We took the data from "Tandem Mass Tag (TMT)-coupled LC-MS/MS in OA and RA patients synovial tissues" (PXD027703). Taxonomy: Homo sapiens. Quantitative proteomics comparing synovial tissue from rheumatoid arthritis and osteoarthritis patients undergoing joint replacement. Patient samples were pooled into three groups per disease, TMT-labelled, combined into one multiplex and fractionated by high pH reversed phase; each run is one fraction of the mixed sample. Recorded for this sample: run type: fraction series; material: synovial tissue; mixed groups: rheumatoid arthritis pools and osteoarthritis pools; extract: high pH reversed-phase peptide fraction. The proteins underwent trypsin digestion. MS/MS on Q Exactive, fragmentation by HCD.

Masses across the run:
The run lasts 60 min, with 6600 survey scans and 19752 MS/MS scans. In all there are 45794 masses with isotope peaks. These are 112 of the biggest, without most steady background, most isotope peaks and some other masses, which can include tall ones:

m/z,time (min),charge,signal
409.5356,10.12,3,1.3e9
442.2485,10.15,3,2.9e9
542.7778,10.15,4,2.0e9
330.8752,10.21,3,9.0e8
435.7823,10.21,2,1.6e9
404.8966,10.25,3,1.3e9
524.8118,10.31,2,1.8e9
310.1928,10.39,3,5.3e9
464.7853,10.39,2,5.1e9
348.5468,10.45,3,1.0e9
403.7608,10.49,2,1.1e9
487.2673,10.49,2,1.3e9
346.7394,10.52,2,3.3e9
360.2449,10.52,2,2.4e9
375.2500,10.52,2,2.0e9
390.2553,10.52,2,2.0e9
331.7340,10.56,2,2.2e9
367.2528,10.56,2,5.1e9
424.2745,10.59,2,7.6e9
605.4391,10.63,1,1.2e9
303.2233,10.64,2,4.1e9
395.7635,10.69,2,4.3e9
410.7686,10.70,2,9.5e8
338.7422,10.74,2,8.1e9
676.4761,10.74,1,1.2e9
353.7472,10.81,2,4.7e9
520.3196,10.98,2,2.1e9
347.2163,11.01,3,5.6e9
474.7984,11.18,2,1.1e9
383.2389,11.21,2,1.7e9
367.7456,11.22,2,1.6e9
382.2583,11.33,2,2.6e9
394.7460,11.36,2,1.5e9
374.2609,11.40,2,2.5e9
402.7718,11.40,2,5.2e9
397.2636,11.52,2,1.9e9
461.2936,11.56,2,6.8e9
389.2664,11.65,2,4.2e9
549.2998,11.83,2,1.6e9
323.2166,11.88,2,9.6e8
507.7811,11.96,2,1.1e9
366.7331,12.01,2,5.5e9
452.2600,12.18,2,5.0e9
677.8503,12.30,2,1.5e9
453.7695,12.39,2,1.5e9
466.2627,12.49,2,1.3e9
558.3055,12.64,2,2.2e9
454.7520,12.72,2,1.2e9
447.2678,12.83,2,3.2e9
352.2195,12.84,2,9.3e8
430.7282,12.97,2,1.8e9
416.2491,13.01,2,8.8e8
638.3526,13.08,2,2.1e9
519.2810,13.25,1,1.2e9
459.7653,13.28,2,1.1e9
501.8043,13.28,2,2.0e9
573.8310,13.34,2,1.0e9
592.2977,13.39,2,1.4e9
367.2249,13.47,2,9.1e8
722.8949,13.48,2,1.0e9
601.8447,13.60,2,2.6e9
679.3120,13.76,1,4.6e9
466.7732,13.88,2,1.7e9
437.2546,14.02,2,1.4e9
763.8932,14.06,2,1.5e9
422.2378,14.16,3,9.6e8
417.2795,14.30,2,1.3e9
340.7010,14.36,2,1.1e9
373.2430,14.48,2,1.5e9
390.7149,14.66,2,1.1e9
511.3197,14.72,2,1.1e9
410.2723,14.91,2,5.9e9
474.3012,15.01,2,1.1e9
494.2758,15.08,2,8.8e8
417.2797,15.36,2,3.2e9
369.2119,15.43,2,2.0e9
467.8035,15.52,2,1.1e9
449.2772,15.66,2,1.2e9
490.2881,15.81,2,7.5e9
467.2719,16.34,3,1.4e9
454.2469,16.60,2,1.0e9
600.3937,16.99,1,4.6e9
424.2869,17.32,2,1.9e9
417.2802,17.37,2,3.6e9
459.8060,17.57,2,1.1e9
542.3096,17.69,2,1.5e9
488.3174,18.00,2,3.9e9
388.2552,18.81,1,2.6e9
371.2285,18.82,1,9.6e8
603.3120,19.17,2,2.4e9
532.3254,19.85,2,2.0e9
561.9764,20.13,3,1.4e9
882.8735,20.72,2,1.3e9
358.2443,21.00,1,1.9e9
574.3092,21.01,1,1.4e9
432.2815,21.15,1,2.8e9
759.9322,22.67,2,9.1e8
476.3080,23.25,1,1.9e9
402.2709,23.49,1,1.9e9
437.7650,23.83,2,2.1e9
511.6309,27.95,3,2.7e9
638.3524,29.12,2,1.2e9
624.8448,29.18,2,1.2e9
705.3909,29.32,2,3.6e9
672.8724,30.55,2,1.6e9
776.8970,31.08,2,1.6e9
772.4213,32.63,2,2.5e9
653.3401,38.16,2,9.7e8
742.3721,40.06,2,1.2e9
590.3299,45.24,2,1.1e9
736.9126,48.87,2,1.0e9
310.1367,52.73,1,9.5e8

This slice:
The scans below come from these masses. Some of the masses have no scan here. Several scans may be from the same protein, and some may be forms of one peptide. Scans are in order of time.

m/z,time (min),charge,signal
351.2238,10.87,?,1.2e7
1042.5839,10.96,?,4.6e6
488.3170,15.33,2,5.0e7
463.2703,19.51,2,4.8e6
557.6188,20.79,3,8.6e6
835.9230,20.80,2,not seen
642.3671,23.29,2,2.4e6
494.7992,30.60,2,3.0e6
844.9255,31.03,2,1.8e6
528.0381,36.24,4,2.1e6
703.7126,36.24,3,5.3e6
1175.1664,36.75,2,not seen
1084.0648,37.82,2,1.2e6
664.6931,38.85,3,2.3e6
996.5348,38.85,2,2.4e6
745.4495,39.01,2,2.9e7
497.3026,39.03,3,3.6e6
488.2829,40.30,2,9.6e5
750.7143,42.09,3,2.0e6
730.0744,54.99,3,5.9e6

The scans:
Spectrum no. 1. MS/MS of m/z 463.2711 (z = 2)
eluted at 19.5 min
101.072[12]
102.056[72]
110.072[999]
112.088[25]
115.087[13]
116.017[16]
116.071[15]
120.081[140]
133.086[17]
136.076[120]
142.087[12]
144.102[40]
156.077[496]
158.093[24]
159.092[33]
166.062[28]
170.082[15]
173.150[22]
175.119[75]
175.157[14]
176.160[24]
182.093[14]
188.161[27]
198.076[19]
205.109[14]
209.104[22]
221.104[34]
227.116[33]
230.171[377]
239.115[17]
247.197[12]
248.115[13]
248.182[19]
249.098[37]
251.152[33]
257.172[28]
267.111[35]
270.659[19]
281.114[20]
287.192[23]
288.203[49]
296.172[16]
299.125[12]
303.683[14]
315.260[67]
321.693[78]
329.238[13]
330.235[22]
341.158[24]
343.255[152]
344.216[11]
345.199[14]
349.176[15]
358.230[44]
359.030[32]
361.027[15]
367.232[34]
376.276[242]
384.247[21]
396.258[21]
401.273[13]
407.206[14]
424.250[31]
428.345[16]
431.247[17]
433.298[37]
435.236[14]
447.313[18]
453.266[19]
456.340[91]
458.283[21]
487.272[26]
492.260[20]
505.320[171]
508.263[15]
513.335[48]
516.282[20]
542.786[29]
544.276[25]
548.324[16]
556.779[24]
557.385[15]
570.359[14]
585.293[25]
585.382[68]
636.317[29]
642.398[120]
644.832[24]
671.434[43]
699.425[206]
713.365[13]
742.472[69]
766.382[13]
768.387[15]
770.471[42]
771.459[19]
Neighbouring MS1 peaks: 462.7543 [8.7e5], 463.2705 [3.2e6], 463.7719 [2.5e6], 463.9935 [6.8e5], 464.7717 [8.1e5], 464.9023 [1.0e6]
Putative peptide: [+229.1629]-LIEGGAH (98%)
Source protein: NADPH--cytochrome P450 reductase (POR, P16435)
Peak annotations: 110.072 (imm. H); 156.077 (y1); 230.171 (cleaved tag); 699.425 (b5); 343.255 (b1); 642.398 (b4); 456.340 (b2); 102.056 (imm. E); 585.382 (b3); 315.260 (a1); 671.434 (a5); 227.116 (y2); 341.158 (y4); 209.104 (y2-H2O); 428.345 (a2); 557.385 (a3)

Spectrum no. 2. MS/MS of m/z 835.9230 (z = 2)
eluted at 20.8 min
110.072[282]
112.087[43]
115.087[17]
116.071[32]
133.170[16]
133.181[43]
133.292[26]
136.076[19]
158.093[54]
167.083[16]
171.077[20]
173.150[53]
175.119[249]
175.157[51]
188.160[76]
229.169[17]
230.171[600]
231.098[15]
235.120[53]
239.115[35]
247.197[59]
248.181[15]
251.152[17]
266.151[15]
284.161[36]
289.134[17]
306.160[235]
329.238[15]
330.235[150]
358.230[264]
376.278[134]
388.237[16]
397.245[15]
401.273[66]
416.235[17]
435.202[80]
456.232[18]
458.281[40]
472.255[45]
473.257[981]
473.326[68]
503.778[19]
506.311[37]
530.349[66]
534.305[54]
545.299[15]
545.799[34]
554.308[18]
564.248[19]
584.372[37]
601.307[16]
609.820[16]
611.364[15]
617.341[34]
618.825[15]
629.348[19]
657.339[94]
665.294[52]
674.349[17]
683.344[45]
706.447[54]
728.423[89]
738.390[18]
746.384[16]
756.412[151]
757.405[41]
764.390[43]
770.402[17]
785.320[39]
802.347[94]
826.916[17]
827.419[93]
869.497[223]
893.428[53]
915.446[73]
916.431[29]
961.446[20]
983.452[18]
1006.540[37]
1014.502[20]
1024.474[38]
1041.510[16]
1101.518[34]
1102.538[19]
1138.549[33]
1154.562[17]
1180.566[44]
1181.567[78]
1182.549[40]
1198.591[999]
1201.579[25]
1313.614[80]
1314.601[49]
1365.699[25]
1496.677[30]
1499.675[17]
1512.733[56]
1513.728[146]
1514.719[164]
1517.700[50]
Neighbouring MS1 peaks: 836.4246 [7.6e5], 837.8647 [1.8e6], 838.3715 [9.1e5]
Putative peptide: [+229.1629]-QDPSVLHTEEMR (99%)
Source protein: Hsc70-interacting protein (ST13, P50502) (or a close relative)
Peak annotations: 1198.591 (y10); 473.257 (b2); 230.171 (cleaved tag); 110.072 (imm. H); 358.230 (b1); 175.119 (y1); 306.160 (y2); 869.497 (b6); 756.412 (b5); 330.235 (a1); 802.347 (y6); 657.339 (b4); 827.419 (p-NH3(2+)); 1313.614 (y11); 435.202 (y3); 1181.567 (y10-NH3); 915.446 (y7); 158.093 (y1-NH3); 534.305 (internal PSVLH); 665.294 (y5); 683.344 (b10(2+)); 1180.566 (y10-H2O); 112.087 (imm. R-NH3); 785.320 (y6-NH3); 1006.540 (b7); 284.161 (internal PSV); 239.115 (internal HT); 545.799 (b8-NH3(2+)); 1101.518 (y9); 1365.699 (b10); 1014.502 (y8); 629.348 (a4); 564.248 (y4); 503.778 (b7(2+)); 554.308 (b8(2+)); 456.232 (b2-NH3); 738.390 (b5-H2O); 674.349 (b10-H2O(2+)); 289.134 (y2-NH3); 251.152 (internal LH); 826.916 (p-H2O(2+)); 609.820 (b9-H2O(2+)); 266.151 (internal PSV-H2O); 397.245 (internal PSVL); 618.825 (b9(2+)); 545.299 (b8-H2O(2+)); 231.098 (internal TE)

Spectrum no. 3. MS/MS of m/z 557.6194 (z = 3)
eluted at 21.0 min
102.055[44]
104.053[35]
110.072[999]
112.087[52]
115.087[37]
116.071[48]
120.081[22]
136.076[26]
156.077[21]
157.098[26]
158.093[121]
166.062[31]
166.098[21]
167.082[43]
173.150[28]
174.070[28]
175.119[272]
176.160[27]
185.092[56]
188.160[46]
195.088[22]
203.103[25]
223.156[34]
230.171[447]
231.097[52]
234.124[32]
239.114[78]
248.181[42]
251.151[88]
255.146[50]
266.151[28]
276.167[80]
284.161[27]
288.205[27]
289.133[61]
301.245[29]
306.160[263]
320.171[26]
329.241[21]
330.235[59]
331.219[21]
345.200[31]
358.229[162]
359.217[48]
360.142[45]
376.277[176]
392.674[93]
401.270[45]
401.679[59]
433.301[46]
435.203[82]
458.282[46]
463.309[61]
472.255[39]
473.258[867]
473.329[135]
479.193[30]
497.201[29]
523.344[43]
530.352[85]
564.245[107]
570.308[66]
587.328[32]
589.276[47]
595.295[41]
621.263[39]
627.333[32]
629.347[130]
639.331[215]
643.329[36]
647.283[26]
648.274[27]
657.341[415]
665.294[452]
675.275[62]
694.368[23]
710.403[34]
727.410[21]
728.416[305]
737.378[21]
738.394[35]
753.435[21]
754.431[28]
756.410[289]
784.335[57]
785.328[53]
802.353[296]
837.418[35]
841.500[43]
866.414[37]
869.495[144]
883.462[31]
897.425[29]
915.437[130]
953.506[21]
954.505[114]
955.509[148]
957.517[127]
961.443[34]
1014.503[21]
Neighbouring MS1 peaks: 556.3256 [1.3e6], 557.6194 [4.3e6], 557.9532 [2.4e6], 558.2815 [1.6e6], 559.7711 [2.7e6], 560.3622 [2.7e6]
Same neutral mass as scan 2, at another charge and at about the same time. Shared peaks include scan 2's y1, y2, y3, y4, y5, y6, y7 and y8.
Putative peptide: [+229.1629]-QDPSVLHTEEMR (99%)
Source protein: Hsc70-interacting protein (ST13, P50502) (or a close relative)
Peak annotations: 110.072 (imm. H); 473.258 (b2); 665.294 (y5); 230.171 (cleaved tag); 657.341 (b4); 728.416 (a5); 802.353 (y6); 756.410 (b5); 175.119 (y1); 306.160 (y2); 639.331 (b4-H2O); 358.229 (b1); 869.495 (b6); 629.347 (a4); 915.437 (y7); 158.093 (y1-NH3); 564.245 (y4); 392.674 (y6-H2O(2+)); 251.151 (internal LH); 435.203 (y3); 239.114 (internal HT); 570.308 (b3); 289.133 (y2-NH3); 330.235 (a1); 401.679 (y6(2+)); 784.335 (y6-H2O); 185.092 (internal PS); 785.328 (y6-NH3); 231.097 (internal TE); 112.087 (imm. R-NH3); 360.142 (internal TEE); 102.055 (imm. E); 167.082 (internal PS-H2O); 841.500 (a6); 738.394 (b5-H2O); 104.053 (imm. M); 223.156 (internal LH-CO); 497.201 (internal HTEE); 897.425 (y7-H2O); 266.151 (internal PSV-H2O); 284.161 (internal PSV); 647.283 (y5-H2O); 157.098 (internal PS-CO); 203.103 (internal TE-CO); 1014.503 (y8)

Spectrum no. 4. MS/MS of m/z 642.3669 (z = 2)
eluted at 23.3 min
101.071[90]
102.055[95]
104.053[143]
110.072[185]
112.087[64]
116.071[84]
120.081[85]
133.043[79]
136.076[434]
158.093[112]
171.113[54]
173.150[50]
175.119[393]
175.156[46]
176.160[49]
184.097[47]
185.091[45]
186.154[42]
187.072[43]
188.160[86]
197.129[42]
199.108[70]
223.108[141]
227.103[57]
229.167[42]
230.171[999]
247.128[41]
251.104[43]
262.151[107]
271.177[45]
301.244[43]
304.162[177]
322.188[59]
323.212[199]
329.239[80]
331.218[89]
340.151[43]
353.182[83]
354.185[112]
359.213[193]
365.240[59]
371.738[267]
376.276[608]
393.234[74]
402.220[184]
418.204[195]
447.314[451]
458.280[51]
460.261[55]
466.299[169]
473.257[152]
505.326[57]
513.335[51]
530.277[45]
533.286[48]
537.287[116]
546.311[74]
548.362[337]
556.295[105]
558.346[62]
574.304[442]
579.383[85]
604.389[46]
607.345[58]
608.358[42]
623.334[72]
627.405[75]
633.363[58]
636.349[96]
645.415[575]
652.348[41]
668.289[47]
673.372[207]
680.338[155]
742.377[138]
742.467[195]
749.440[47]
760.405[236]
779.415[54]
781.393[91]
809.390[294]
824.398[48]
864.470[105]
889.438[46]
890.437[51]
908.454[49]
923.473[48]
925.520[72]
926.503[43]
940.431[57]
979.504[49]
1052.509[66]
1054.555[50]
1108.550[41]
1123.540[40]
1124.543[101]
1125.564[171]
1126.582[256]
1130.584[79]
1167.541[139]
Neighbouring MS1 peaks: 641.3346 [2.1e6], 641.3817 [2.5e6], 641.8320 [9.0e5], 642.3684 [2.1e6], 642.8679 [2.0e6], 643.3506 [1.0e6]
Putative peptide: [+229.1629]-ESSFVEK[+229.1629] (90%)
Source protein: NADPH--cytochrome P450 reductase (POR, P16435)
Peak annotations: 230.171 (cleaved tag); 376.276 (y1); 359.213 (b1); 680.338 (b4); 102.055 (imm. E); 331.218 (a1); 120.081 (imm. F); 925.520 (y6); 633.363 (p-H2O(2+)); 505.326 (y2); 779.415 (b5); 890.437 (b6-H2O); 908.454 (b6); 604.389 (y3); 652.348 (a4)

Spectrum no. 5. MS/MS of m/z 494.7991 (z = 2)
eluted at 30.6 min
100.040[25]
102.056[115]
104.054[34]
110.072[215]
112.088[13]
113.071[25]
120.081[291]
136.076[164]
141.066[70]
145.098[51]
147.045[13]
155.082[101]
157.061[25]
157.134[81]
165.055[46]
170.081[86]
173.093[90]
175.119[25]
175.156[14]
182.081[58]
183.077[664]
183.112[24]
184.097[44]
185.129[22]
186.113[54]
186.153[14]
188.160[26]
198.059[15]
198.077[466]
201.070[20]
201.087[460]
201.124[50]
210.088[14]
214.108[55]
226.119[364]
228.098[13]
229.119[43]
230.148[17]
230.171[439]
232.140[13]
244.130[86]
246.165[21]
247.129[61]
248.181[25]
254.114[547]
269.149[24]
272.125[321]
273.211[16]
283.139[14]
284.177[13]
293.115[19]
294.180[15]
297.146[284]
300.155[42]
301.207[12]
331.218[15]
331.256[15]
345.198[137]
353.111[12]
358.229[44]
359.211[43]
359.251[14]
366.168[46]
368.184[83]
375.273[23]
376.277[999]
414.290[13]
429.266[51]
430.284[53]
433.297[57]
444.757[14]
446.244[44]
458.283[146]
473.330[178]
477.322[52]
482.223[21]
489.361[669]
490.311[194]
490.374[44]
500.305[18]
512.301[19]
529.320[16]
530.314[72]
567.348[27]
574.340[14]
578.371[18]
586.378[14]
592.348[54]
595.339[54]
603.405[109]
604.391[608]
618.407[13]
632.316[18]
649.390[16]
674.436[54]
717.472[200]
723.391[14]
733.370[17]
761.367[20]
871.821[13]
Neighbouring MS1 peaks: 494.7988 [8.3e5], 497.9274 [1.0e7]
Putative peptide: [+42.0106]-GTALDIK[+229.1629] (99%)
Source protein: Vacuolar protein sorting-associated protein 26C (VPS26C, O14972)
Peak annotations: 376.277 (y1); 489.361 (y2); 183.077 (b2-H2O); 604.391 (y3); 254.114 (b3-H2O); 201.087 (b2); 230.171 (cleaved tag); 272.125 (b3); 717.472 (y4); 173.093 (a2); 244.130 (a3); 157.134 (internal AL-CO); 201.124 (internal LD-CO); 229.119 (internal LD); 300.155 (internal ALD); 100.040 (b1); 185.129 (internal AL); 482.223 (b5-H2O); 359.251 (y1-NH3); 586.378 (y3-H2O)

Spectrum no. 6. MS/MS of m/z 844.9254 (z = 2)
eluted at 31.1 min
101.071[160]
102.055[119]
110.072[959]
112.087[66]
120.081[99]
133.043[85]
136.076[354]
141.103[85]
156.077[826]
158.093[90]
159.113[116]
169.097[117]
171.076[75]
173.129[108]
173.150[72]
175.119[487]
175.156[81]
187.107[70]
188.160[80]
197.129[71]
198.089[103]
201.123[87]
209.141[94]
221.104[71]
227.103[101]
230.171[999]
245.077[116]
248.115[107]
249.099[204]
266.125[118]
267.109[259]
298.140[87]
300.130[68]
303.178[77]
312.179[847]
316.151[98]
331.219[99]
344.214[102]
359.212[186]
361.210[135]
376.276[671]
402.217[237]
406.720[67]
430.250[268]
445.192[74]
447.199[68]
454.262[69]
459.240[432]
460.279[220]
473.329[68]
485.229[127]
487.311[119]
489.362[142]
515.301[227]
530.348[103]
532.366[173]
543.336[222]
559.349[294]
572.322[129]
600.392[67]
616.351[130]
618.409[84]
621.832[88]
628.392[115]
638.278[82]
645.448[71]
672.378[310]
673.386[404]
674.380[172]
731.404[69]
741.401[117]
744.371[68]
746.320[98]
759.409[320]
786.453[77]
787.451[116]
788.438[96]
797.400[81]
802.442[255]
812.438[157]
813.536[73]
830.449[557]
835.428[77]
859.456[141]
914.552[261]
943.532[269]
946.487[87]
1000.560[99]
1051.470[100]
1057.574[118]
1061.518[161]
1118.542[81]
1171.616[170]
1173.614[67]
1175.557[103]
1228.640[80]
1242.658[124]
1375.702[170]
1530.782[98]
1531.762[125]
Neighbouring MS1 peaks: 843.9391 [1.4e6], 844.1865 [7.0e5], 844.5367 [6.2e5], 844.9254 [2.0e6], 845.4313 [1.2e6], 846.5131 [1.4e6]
Putative peptide: [+229.1629]-EAIESAIGGNAYQH (99%)
Source protein: Dynein light chain Tctex-type 1 (DYNLT1, P63172)
Peak annotations: 230.171 (cleaved tag); 110.072 (imm. H); 156.077 (y1); 830.449 (b6); 136.076 (imm. Y); 759.409 (b5); 672.378 (b4); 943.532 (b7); 430.250 (b2); 267.109 (y2-NH3); 543.336 (b3); 359.212 (b1); 1171.616 (b10); 101.071 (imm. Q); 812.438 (b6-H2O); 1242.658 (b11); 102.055 (imm. E); 1057.574 (b9); 266.125 (y2-H2O); 741.401 (b5-H2O); 331.219 (a1); 1000.560 (b8); 746.320 (y7); 447.199 (y3); 300.130 (internal GGNA)

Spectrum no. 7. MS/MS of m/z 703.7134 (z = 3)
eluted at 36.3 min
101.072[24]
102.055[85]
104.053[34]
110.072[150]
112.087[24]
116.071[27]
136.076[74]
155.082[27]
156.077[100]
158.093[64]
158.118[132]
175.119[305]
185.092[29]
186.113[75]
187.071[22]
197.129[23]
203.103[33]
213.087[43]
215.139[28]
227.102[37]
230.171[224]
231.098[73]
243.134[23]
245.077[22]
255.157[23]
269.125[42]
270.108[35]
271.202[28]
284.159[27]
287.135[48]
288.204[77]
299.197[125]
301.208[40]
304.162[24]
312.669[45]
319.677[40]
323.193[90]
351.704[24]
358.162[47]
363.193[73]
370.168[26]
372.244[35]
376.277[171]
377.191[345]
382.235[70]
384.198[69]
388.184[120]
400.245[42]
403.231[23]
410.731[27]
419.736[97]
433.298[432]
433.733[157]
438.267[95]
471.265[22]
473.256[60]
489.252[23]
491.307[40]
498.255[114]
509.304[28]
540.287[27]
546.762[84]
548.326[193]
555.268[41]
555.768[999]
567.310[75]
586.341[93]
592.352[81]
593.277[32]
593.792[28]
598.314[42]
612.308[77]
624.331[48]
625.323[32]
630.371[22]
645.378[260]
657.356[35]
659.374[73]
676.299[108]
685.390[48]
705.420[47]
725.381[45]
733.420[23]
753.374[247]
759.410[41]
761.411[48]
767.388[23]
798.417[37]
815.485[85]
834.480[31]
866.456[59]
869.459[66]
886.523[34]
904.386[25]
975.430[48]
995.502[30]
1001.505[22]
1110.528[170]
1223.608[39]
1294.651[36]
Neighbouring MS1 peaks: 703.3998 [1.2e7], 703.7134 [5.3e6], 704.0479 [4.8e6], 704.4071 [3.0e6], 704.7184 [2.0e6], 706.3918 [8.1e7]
Putative peptide: [+229.1629]-AHEGEIEDLALGPDGK[+229.1629] (99%)
Source protein: Guanine nucleotide-exchange factor SEC12 (PREB, Q9HCU5)
Peak annotations: 555.768 (b8(2+)); 433.298 (y2); 377.191 (b5(2+)); 645.378 (y4); 753.374 (b5); 230.171 (cleaved tag); 548.326 (y3); 376.277 (y1); 1110.528 (b8); 433.733 (b6(2+)); 110.072 (imm. H); 498.255 (b7(2+)); 438.267 (b2); 323.193 (y4(2+)); 815.485 (y6); 102.055 (imm. E); 546.762 (b8-H2O(2+)); 612.308 (b9(2+)); 567.310 (b3); 866.456 (b6); 624.331 (b4); 358.162 (internal IED); 312.669 (b4(2+)); 725.381 (a5); 213.087 (internal PD); 301.208 (b1); 1223.608 (b9); 1294.651 (b10); 270.108 (internal GPD); 886.523 (y7); 995.502 (b7); 185.092 (internal PD-CO); 215.139 (internal EI-CO); 284.159 (b3(2+)); 155.082 (internal GP); 351.704 (y5(2+)); 243.134 (internal EI); 489.252 (b7-H2O(2+)); 187.071 (internal EG); 245.077 (internal ED)

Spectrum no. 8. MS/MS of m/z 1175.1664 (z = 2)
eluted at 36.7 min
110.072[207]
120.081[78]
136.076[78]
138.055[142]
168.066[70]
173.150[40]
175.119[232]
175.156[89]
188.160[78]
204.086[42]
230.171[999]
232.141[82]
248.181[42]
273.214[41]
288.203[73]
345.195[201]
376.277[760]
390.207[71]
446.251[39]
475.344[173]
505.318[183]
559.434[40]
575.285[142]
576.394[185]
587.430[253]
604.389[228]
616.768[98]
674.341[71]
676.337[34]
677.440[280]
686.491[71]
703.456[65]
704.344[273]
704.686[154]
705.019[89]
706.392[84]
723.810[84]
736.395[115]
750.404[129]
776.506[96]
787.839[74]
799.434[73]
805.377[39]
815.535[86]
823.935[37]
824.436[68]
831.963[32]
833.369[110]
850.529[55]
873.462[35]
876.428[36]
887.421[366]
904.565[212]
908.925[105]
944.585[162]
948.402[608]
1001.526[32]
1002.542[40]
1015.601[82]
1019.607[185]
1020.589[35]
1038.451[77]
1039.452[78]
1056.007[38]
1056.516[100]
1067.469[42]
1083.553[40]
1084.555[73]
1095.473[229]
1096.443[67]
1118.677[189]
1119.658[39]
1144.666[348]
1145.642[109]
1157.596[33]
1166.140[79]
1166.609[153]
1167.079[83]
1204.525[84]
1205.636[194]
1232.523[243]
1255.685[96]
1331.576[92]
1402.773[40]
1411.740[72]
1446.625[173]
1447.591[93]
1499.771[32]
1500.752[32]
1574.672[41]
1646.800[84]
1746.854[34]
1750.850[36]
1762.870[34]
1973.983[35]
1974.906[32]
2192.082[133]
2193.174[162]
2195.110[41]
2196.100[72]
Putative peptide: [+229.1629]-K[+229.1629]VEEAEPEEFVVEK[+229.1629] (99%)
Source protein: Chromobox protein homolog 3 (CBX3, Q13185)
Peak annotations: 230.171 (cleaved tag); 376.277 (y1); 1144.666 (b6); 587.430 (b1); 604.389 (y3); 505.318 (y2); 944.585 (b4); 750.404 (b9(2+)); 815.535 (b3); 1646.800 (y12-NH3); 1015.601 (b5); 1166.140 (p-H2O(2+)); 120.081 (imm. F); 686.491 (b2); 824.436 (b10(2+) 13C); 703.456 (y4); 850.529 (y5); 559.434 (a1); 823.935 (b10(2+)); 873.462 (b11(2+)); 1762.870 (y13); 1499.771 (b9)
Looks chimeric with: [+229.1629]-DTEEEDFHVDQVTTVK[+229.1629] (2+, m/z 1175.60): 475.344 (y2); 575.285 (b3); 576.394 (y3); 677.440 (y4); 776.506 (y5); 833.369 (b5); 904.565 (y6); 948.402 (b6); 1095.473 (b7); 1232.523 (b8); 1446.625 (b10); 1574.672 (b11); 1974.906 (b15)

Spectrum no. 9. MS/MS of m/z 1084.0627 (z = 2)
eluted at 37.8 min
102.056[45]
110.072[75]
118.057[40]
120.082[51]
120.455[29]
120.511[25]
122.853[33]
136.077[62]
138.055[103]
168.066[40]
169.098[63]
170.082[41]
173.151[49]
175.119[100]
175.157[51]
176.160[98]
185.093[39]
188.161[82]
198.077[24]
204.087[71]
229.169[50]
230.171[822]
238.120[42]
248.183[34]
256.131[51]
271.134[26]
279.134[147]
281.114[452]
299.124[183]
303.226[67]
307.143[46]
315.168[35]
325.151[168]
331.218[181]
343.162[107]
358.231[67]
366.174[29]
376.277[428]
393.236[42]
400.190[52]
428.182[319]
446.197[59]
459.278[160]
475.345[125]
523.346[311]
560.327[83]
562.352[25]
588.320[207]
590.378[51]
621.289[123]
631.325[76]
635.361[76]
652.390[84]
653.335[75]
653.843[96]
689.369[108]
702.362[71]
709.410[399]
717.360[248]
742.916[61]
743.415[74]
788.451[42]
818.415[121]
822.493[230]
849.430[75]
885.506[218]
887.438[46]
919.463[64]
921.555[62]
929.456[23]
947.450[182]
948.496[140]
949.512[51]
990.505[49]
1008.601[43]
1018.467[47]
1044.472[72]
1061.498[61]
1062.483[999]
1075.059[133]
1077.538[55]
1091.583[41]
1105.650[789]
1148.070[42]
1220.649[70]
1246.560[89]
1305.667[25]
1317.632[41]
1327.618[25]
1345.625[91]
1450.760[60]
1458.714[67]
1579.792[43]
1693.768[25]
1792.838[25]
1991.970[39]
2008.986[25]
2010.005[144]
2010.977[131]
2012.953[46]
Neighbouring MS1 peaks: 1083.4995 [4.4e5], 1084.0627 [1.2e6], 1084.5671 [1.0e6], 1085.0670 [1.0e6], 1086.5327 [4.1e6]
Putative peptide: [+229.1629]-TQEETEDPSVIGEFK[+229.1629] (99%)
Source protein: Dysferlin (DYSF, O75923)
Peak annotations: 1062.483 (b7); 230.171 (cleaved tag); 1105.650 (y8); 376.277 (y1); 709.410 (y4); 523.346 (y2); 717.360 (b4); 822.493 (y5); 588.320 (b3); 947.450 (b6); 331.218 (b1); 459.278 (b2); 1075.059 (p-H2O(2+)); 818.415 (b5); 689.369 (a4); 1345.625 (b10); 1246.560 (b9); 652.390 (y3); 560.327 (a3); 635.361 (y3-NH3); 1044.472 (b7-H2O); 303.226 (a1); 1458.714 (b11); 919.463 (a6); 921.555 (y6); 1450.760 (y11); 120.082 (imm. F); 102.056 (imm. E); 1008.601 (y7); 1579.792 (y12); 1317.632 (a10); 185.093 (internal PS); 1327.618 (b10-H2O); 929.456 (b6-H2O)

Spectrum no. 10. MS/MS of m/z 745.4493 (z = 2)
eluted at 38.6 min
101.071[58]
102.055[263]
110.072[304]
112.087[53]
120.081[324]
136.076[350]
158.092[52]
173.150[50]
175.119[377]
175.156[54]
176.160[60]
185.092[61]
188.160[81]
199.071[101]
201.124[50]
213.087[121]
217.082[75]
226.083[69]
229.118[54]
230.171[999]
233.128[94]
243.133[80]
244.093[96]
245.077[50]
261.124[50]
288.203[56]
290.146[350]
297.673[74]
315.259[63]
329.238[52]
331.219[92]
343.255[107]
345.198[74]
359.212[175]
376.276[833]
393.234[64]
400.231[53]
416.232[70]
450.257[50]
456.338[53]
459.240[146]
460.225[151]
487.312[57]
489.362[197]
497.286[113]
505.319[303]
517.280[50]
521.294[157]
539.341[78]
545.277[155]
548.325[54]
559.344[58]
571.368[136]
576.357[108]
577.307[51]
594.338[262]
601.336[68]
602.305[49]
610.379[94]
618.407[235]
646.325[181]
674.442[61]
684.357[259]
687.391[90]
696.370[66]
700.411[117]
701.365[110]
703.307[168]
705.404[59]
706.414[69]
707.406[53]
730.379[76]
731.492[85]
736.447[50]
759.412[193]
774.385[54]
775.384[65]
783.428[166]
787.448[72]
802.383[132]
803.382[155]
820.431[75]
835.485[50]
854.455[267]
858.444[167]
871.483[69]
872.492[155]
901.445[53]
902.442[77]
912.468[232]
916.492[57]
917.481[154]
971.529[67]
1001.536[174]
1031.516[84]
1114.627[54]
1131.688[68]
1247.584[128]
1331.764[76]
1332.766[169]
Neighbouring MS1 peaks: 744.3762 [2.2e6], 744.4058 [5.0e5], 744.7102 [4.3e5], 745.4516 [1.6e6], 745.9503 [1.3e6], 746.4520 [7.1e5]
Putative peptide: [+229.1629]-EGETIIELK[+229.1629] (99%)
Source protein: Leukocyte surface antigen CD47 (CD47, Q08722)
Peak annotations: 230.171 (cleaved tag); 376.276 (y1); 102.055 (imm. E); 618.407 (y3); 489.362 (y2); 759.412 (b5); 646.325 (b4); 359.212 (b1); 1001.536 (b7); 872.492 (b6); 545.277 (b3); 331.219 (a1); 731.492 (y4); 416.232 (b2); 1131.688 (y8); 1114.627 (b8); 736.447 (p-H2O(2+)); 517.280 (a3)

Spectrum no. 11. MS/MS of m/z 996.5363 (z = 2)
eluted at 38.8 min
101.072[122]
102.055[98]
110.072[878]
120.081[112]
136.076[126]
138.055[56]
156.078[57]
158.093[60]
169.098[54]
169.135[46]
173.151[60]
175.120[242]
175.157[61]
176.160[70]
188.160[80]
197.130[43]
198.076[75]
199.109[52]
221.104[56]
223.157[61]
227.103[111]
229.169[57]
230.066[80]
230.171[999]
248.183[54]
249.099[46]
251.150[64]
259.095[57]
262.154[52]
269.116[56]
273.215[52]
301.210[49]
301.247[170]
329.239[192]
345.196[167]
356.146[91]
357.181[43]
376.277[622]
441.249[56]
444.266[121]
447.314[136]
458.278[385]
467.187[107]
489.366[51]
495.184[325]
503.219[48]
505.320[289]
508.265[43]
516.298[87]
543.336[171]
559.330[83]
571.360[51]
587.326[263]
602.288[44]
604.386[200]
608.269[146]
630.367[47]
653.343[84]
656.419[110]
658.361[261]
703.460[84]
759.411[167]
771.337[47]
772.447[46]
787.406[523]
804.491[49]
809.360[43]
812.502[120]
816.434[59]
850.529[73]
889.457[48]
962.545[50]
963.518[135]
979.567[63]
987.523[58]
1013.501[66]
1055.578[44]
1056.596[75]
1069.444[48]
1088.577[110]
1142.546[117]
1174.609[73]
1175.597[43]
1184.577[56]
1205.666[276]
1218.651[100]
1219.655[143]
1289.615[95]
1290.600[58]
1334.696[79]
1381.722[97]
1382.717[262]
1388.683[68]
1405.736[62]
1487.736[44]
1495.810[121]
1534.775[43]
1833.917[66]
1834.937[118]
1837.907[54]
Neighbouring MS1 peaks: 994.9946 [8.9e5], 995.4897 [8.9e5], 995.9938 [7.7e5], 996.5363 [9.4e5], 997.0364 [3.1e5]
Compared with scan 8, the neutral mass is about 357.26 Da lighter. Shared peaks include scan 8's y1, y2, y3, y4 and y5. Shifted by that mass: scan 8's b2 to 329.239 (b1 here), b3 to 458.278 (b2 here), b4 to 587.326 (b3 here), b6 to 787.406 (b5 here).
Putative peptide: [+229.1629]-VEEAEPEEFVVEK[+229.1629] (99%)
Source protein: Chromobox protein homolog 3 (CBX3, Q13185)
Peak annotations: 230.171 (cleaved tag); 376.277 (y1); 787.406 (b5); 458.278 (b2); 505.320 (y2); 1205.666 (y8); 587.326 (b3); 658.361 (b4); 604.386 (y3); 329.239 (b1); 301.247 (a1); 759.411 (a5); 1142.546 (b8); 120.081 (imm. F); 102.055 (imm. E); 1289.615 (b9); 356.146 (internal EPE); 703.460 (y4); 559.330 (a3); 1334.696 (y9); 850.529 (y5); 1388.683 (b10); 1013.501 (b7); 979.567 (y6); 1405.736 (y10); 987.523 (p-H2O(2+)); 962.545 (y6-NH3); 630.367 (a4); 1487.736 (b11); 1534.775 (y11)

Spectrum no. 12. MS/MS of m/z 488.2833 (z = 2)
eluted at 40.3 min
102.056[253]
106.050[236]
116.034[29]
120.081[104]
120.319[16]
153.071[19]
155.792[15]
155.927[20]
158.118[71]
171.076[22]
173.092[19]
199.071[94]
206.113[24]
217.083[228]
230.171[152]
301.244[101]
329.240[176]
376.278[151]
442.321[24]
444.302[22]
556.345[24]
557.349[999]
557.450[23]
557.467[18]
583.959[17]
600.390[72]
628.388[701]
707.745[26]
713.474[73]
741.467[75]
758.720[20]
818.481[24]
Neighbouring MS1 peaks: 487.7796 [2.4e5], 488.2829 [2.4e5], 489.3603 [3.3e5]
Putative peptide: [+229.1629]-VLDALES (99%)
Source protein: TBC1 domain family member 23 (TBC1D23, Q9NUY8)
Peak annotations: 557.349 (b3); 628.388 (b4); 102.056 (imm. E); 106.050 (y1); 217.083 (y2-H2O); 329.240 (b1); 230.171 (cleaved tag); 301.244 (a1); 741.467 (b5); 713.474 (a5); 600.390 (a4); 442.321 (b2)

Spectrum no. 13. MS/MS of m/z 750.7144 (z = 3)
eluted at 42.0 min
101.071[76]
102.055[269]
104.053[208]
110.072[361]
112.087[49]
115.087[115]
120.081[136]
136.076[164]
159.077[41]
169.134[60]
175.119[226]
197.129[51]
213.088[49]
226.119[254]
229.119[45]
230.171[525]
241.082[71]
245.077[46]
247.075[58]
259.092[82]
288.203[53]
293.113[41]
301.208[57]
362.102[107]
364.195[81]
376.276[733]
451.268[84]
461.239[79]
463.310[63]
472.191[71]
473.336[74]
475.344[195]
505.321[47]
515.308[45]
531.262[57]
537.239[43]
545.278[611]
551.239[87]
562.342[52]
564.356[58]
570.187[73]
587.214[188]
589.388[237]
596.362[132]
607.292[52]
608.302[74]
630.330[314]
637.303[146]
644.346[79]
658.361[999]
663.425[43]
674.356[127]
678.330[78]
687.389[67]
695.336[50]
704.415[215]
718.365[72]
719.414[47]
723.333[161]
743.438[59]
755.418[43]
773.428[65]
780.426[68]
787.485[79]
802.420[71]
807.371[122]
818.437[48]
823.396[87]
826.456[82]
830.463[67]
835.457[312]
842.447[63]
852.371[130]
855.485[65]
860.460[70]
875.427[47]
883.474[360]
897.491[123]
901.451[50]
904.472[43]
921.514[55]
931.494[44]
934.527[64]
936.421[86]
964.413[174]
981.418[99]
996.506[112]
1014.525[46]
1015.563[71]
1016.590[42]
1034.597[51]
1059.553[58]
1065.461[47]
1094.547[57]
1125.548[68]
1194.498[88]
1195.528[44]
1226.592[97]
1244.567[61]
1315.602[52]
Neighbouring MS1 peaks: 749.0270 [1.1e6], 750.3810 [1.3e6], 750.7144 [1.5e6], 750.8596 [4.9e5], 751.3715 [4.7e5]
Putative peptide: [+229.1629]-AEDLPQMDDAVMDNVK[+229.1629] as its M+1 isotope (99%)
Source protein: Dysferlin (DYSF, O75923)
Peak annotations: 658.361 (b4); 376.276 (y1); 545.278 (b3); 230.171 (cleaved tag); 883.474 (b6); 835.457 (y5); 102.055 (imm. E); 589.388 (y3); 704.415 (y4); 104.053 (imm. M); 475.344 (y2); 587.214 (internal PQMDD); 996.506 (b7-H2O); 362.102 (internal MDD); 101.071 (imm. Q); 472.191 (internal PQMD); 687.389 (y4-NH3); 855.485 (a6); 934.527 (y6); 1244.567 (b9); 301.208 (b1); 1315.602 (b10); 818.437 (y5-NH3); 755.418 (b5)

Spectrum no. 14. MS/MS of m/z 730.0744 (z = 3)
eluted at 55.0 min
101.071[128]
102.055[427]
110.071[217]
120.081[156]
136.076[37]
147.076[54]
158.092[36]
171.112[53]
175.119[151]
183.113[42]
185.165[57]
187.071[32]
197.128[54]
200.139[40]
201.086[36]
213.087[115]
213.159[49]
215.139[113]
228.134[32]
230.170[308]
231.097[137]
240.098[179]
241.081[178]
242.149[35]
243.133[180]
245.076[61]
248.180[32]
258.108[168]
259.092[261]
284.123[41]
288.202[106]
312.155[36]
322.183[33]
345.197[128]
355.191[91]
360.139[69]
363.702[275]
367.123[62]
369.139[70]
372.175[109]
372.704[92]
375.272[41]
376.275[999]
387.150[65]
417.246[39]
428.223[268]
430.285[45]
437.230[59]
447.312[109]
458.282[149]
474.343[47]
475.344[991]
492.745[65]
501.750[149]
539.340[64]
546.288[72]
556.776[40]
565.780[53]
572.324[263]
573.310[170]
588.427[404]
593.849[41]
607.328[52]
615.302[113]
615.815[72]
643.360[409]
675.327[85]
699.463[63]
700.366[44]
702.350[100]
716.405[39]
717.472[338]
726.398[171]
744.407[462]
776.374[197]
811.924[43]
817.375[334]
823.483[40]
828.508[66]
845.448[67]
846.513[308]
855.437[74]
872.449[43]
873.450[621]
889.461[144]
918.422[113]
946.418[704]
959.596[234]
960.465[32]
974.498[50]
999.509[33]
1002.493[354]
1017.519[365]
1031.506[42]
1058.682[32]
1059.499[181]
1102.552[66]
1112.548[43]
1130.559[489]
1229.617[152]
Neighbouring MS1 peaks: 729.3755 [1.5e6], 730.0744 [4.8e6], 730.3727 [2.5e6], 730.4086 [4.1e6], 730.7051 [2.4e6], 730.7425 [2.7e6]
Putative peptide: [+229.1629]-DINATEEQVLEEIVK[+229.1629] (99%)
Source protein: Acyl-CoA synthetase short-chain family member 3, mitochondrial (ACSS3, Q9H6R3)
Peak annotations: 376.275 (y1); 475.344 (y2); 873.450 (b6); 1130.559 (b8); 744.407 (b5); 102.055 (imm. E); 643.360 (b4); 588.427 (y3); 1002.493 (b7); 717.472 (y4); 230.170 (cleaved tag); 846.513 (y5); 572.324 (b3); 259.092 (internal EE); 959.596 (y6); 243.133 (internal LE); 240.098 (internal EQ-H2O); 241.081 (internal EE-H2O); 726.398 (b5-H2O); 258.108 (internal EQ); 1229.617 (b9); 458.282 (b2); 231.097 (internal TE); 101.071 (imm. Q); 345.197 (b1); 213.087 (internal TE-H2O); 215.139 (internal LE-CO); 372.175 (internal LEE); 855.437 (b6-H2O); 369.139 (internal EEQ-H2O); 360.139 (internal TEE); 1102.552 (a8); 828.508 (y5-H2O); 387.150 (internal EEQ); 699.463 (y4-H2O); 185.165 (internal VL-CO); 974.498 (a7); 213.159 (internal VL); 430.285 (a2); 1112.548 (b8-H2O); 200.139 (internal IN-CO); 228.134 (internal IN)

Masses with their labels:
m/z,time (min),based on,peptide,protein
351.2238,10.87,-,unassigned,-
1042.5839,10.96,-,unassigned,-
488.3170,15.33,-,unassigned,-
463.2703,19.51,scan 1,[+229.1629]-LIEGGAH,POR
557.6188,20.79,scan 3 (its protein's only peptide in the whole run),[+229.1629]-QDPSVLHTEEMR,ST13 (or a close relative) (rests on one peptide)
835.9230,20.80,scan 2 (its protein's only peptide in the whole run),[+229.1629]-QDPSVLHTEEMR,ST13 (or a close relative) (rests on one peptide)
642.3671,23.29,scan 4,[+229.1629]-ESSFVEK[+229.1629],POR
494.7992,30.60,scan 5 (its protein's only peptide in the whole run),[+42.0106]-GTALDIK[+229.1629],VPS26C (rests on one peptide)
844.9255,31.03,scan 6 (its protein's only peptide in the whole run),[+229.1629]-EAIESAIGGNAYQH,DYNLT1 (rests on one peptide)
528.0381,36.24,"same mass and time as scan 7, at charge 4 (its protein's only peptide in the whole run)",[+229.1629]-AHEGEIEDLALGPDGK[+229.1629],PREB (rests on one peptide)
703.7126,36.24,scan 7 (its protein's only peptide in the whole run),[+229.1629]-AHEGEIEDLALGPDGK[+229.1629],PREB (rests on one peptide)
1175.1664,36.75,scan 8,[+229.1629]-K[+229.1629]VEEAEPEEFVVEK[+229.1629],CBX3
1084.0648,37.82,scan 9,[+229.1629]-TQEETEDPSVIGEFK[+229.1629],DYSF
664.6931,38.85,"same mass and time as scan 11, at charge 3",[+229.1629]-VEEAEPEEFVVEK[+229.1629],CBX3
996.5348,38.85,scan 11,[+229.1629]-VEEAEPEEFVVEK[+229.1629],CBX3
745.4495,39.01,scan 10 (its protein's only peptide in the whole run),[+229.1629]-EGETIIELK[+229.1629],CD47 (rests on one peptide)
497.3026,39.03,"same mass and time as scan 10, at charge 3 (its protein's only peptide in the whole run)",[+229.1629]-EGETIIELK[+229.1629],CD47 (rests on one peptide)
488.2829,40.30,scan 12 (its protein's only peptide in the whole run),[+229.1629]-VLDALES,TBC1D23 (rests on one peptide)
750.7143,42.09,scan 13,[+229.1629]-AEDLPQMDDAVMDNVK[+229.1629] as its M+1 isotope,DYSF
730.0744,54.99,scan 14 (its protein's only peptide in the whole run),[+229.1629]-DINATEEQVLEEIVK[+229.1629],ACSS3 (rests on one peptide)

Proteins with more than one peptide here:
- Scans 1 and 4: 2 peptides of NADPH--cytochrome P450 reductase (POR, P16435). These scans cover residues 66-72 and 619-625 of its 677 residues.
- Scans 8 and 11: 2 peptides of Chromobox protein homolog 3 (CBX3, Q13185). These scans cover residues 21-34 of its 183 residues.
- Scans 9 and 13: 2 peptides of Dysferlin (DYSF, O75923). These scans cover residues 388-403 and 1532-1546 of its 2080 residues.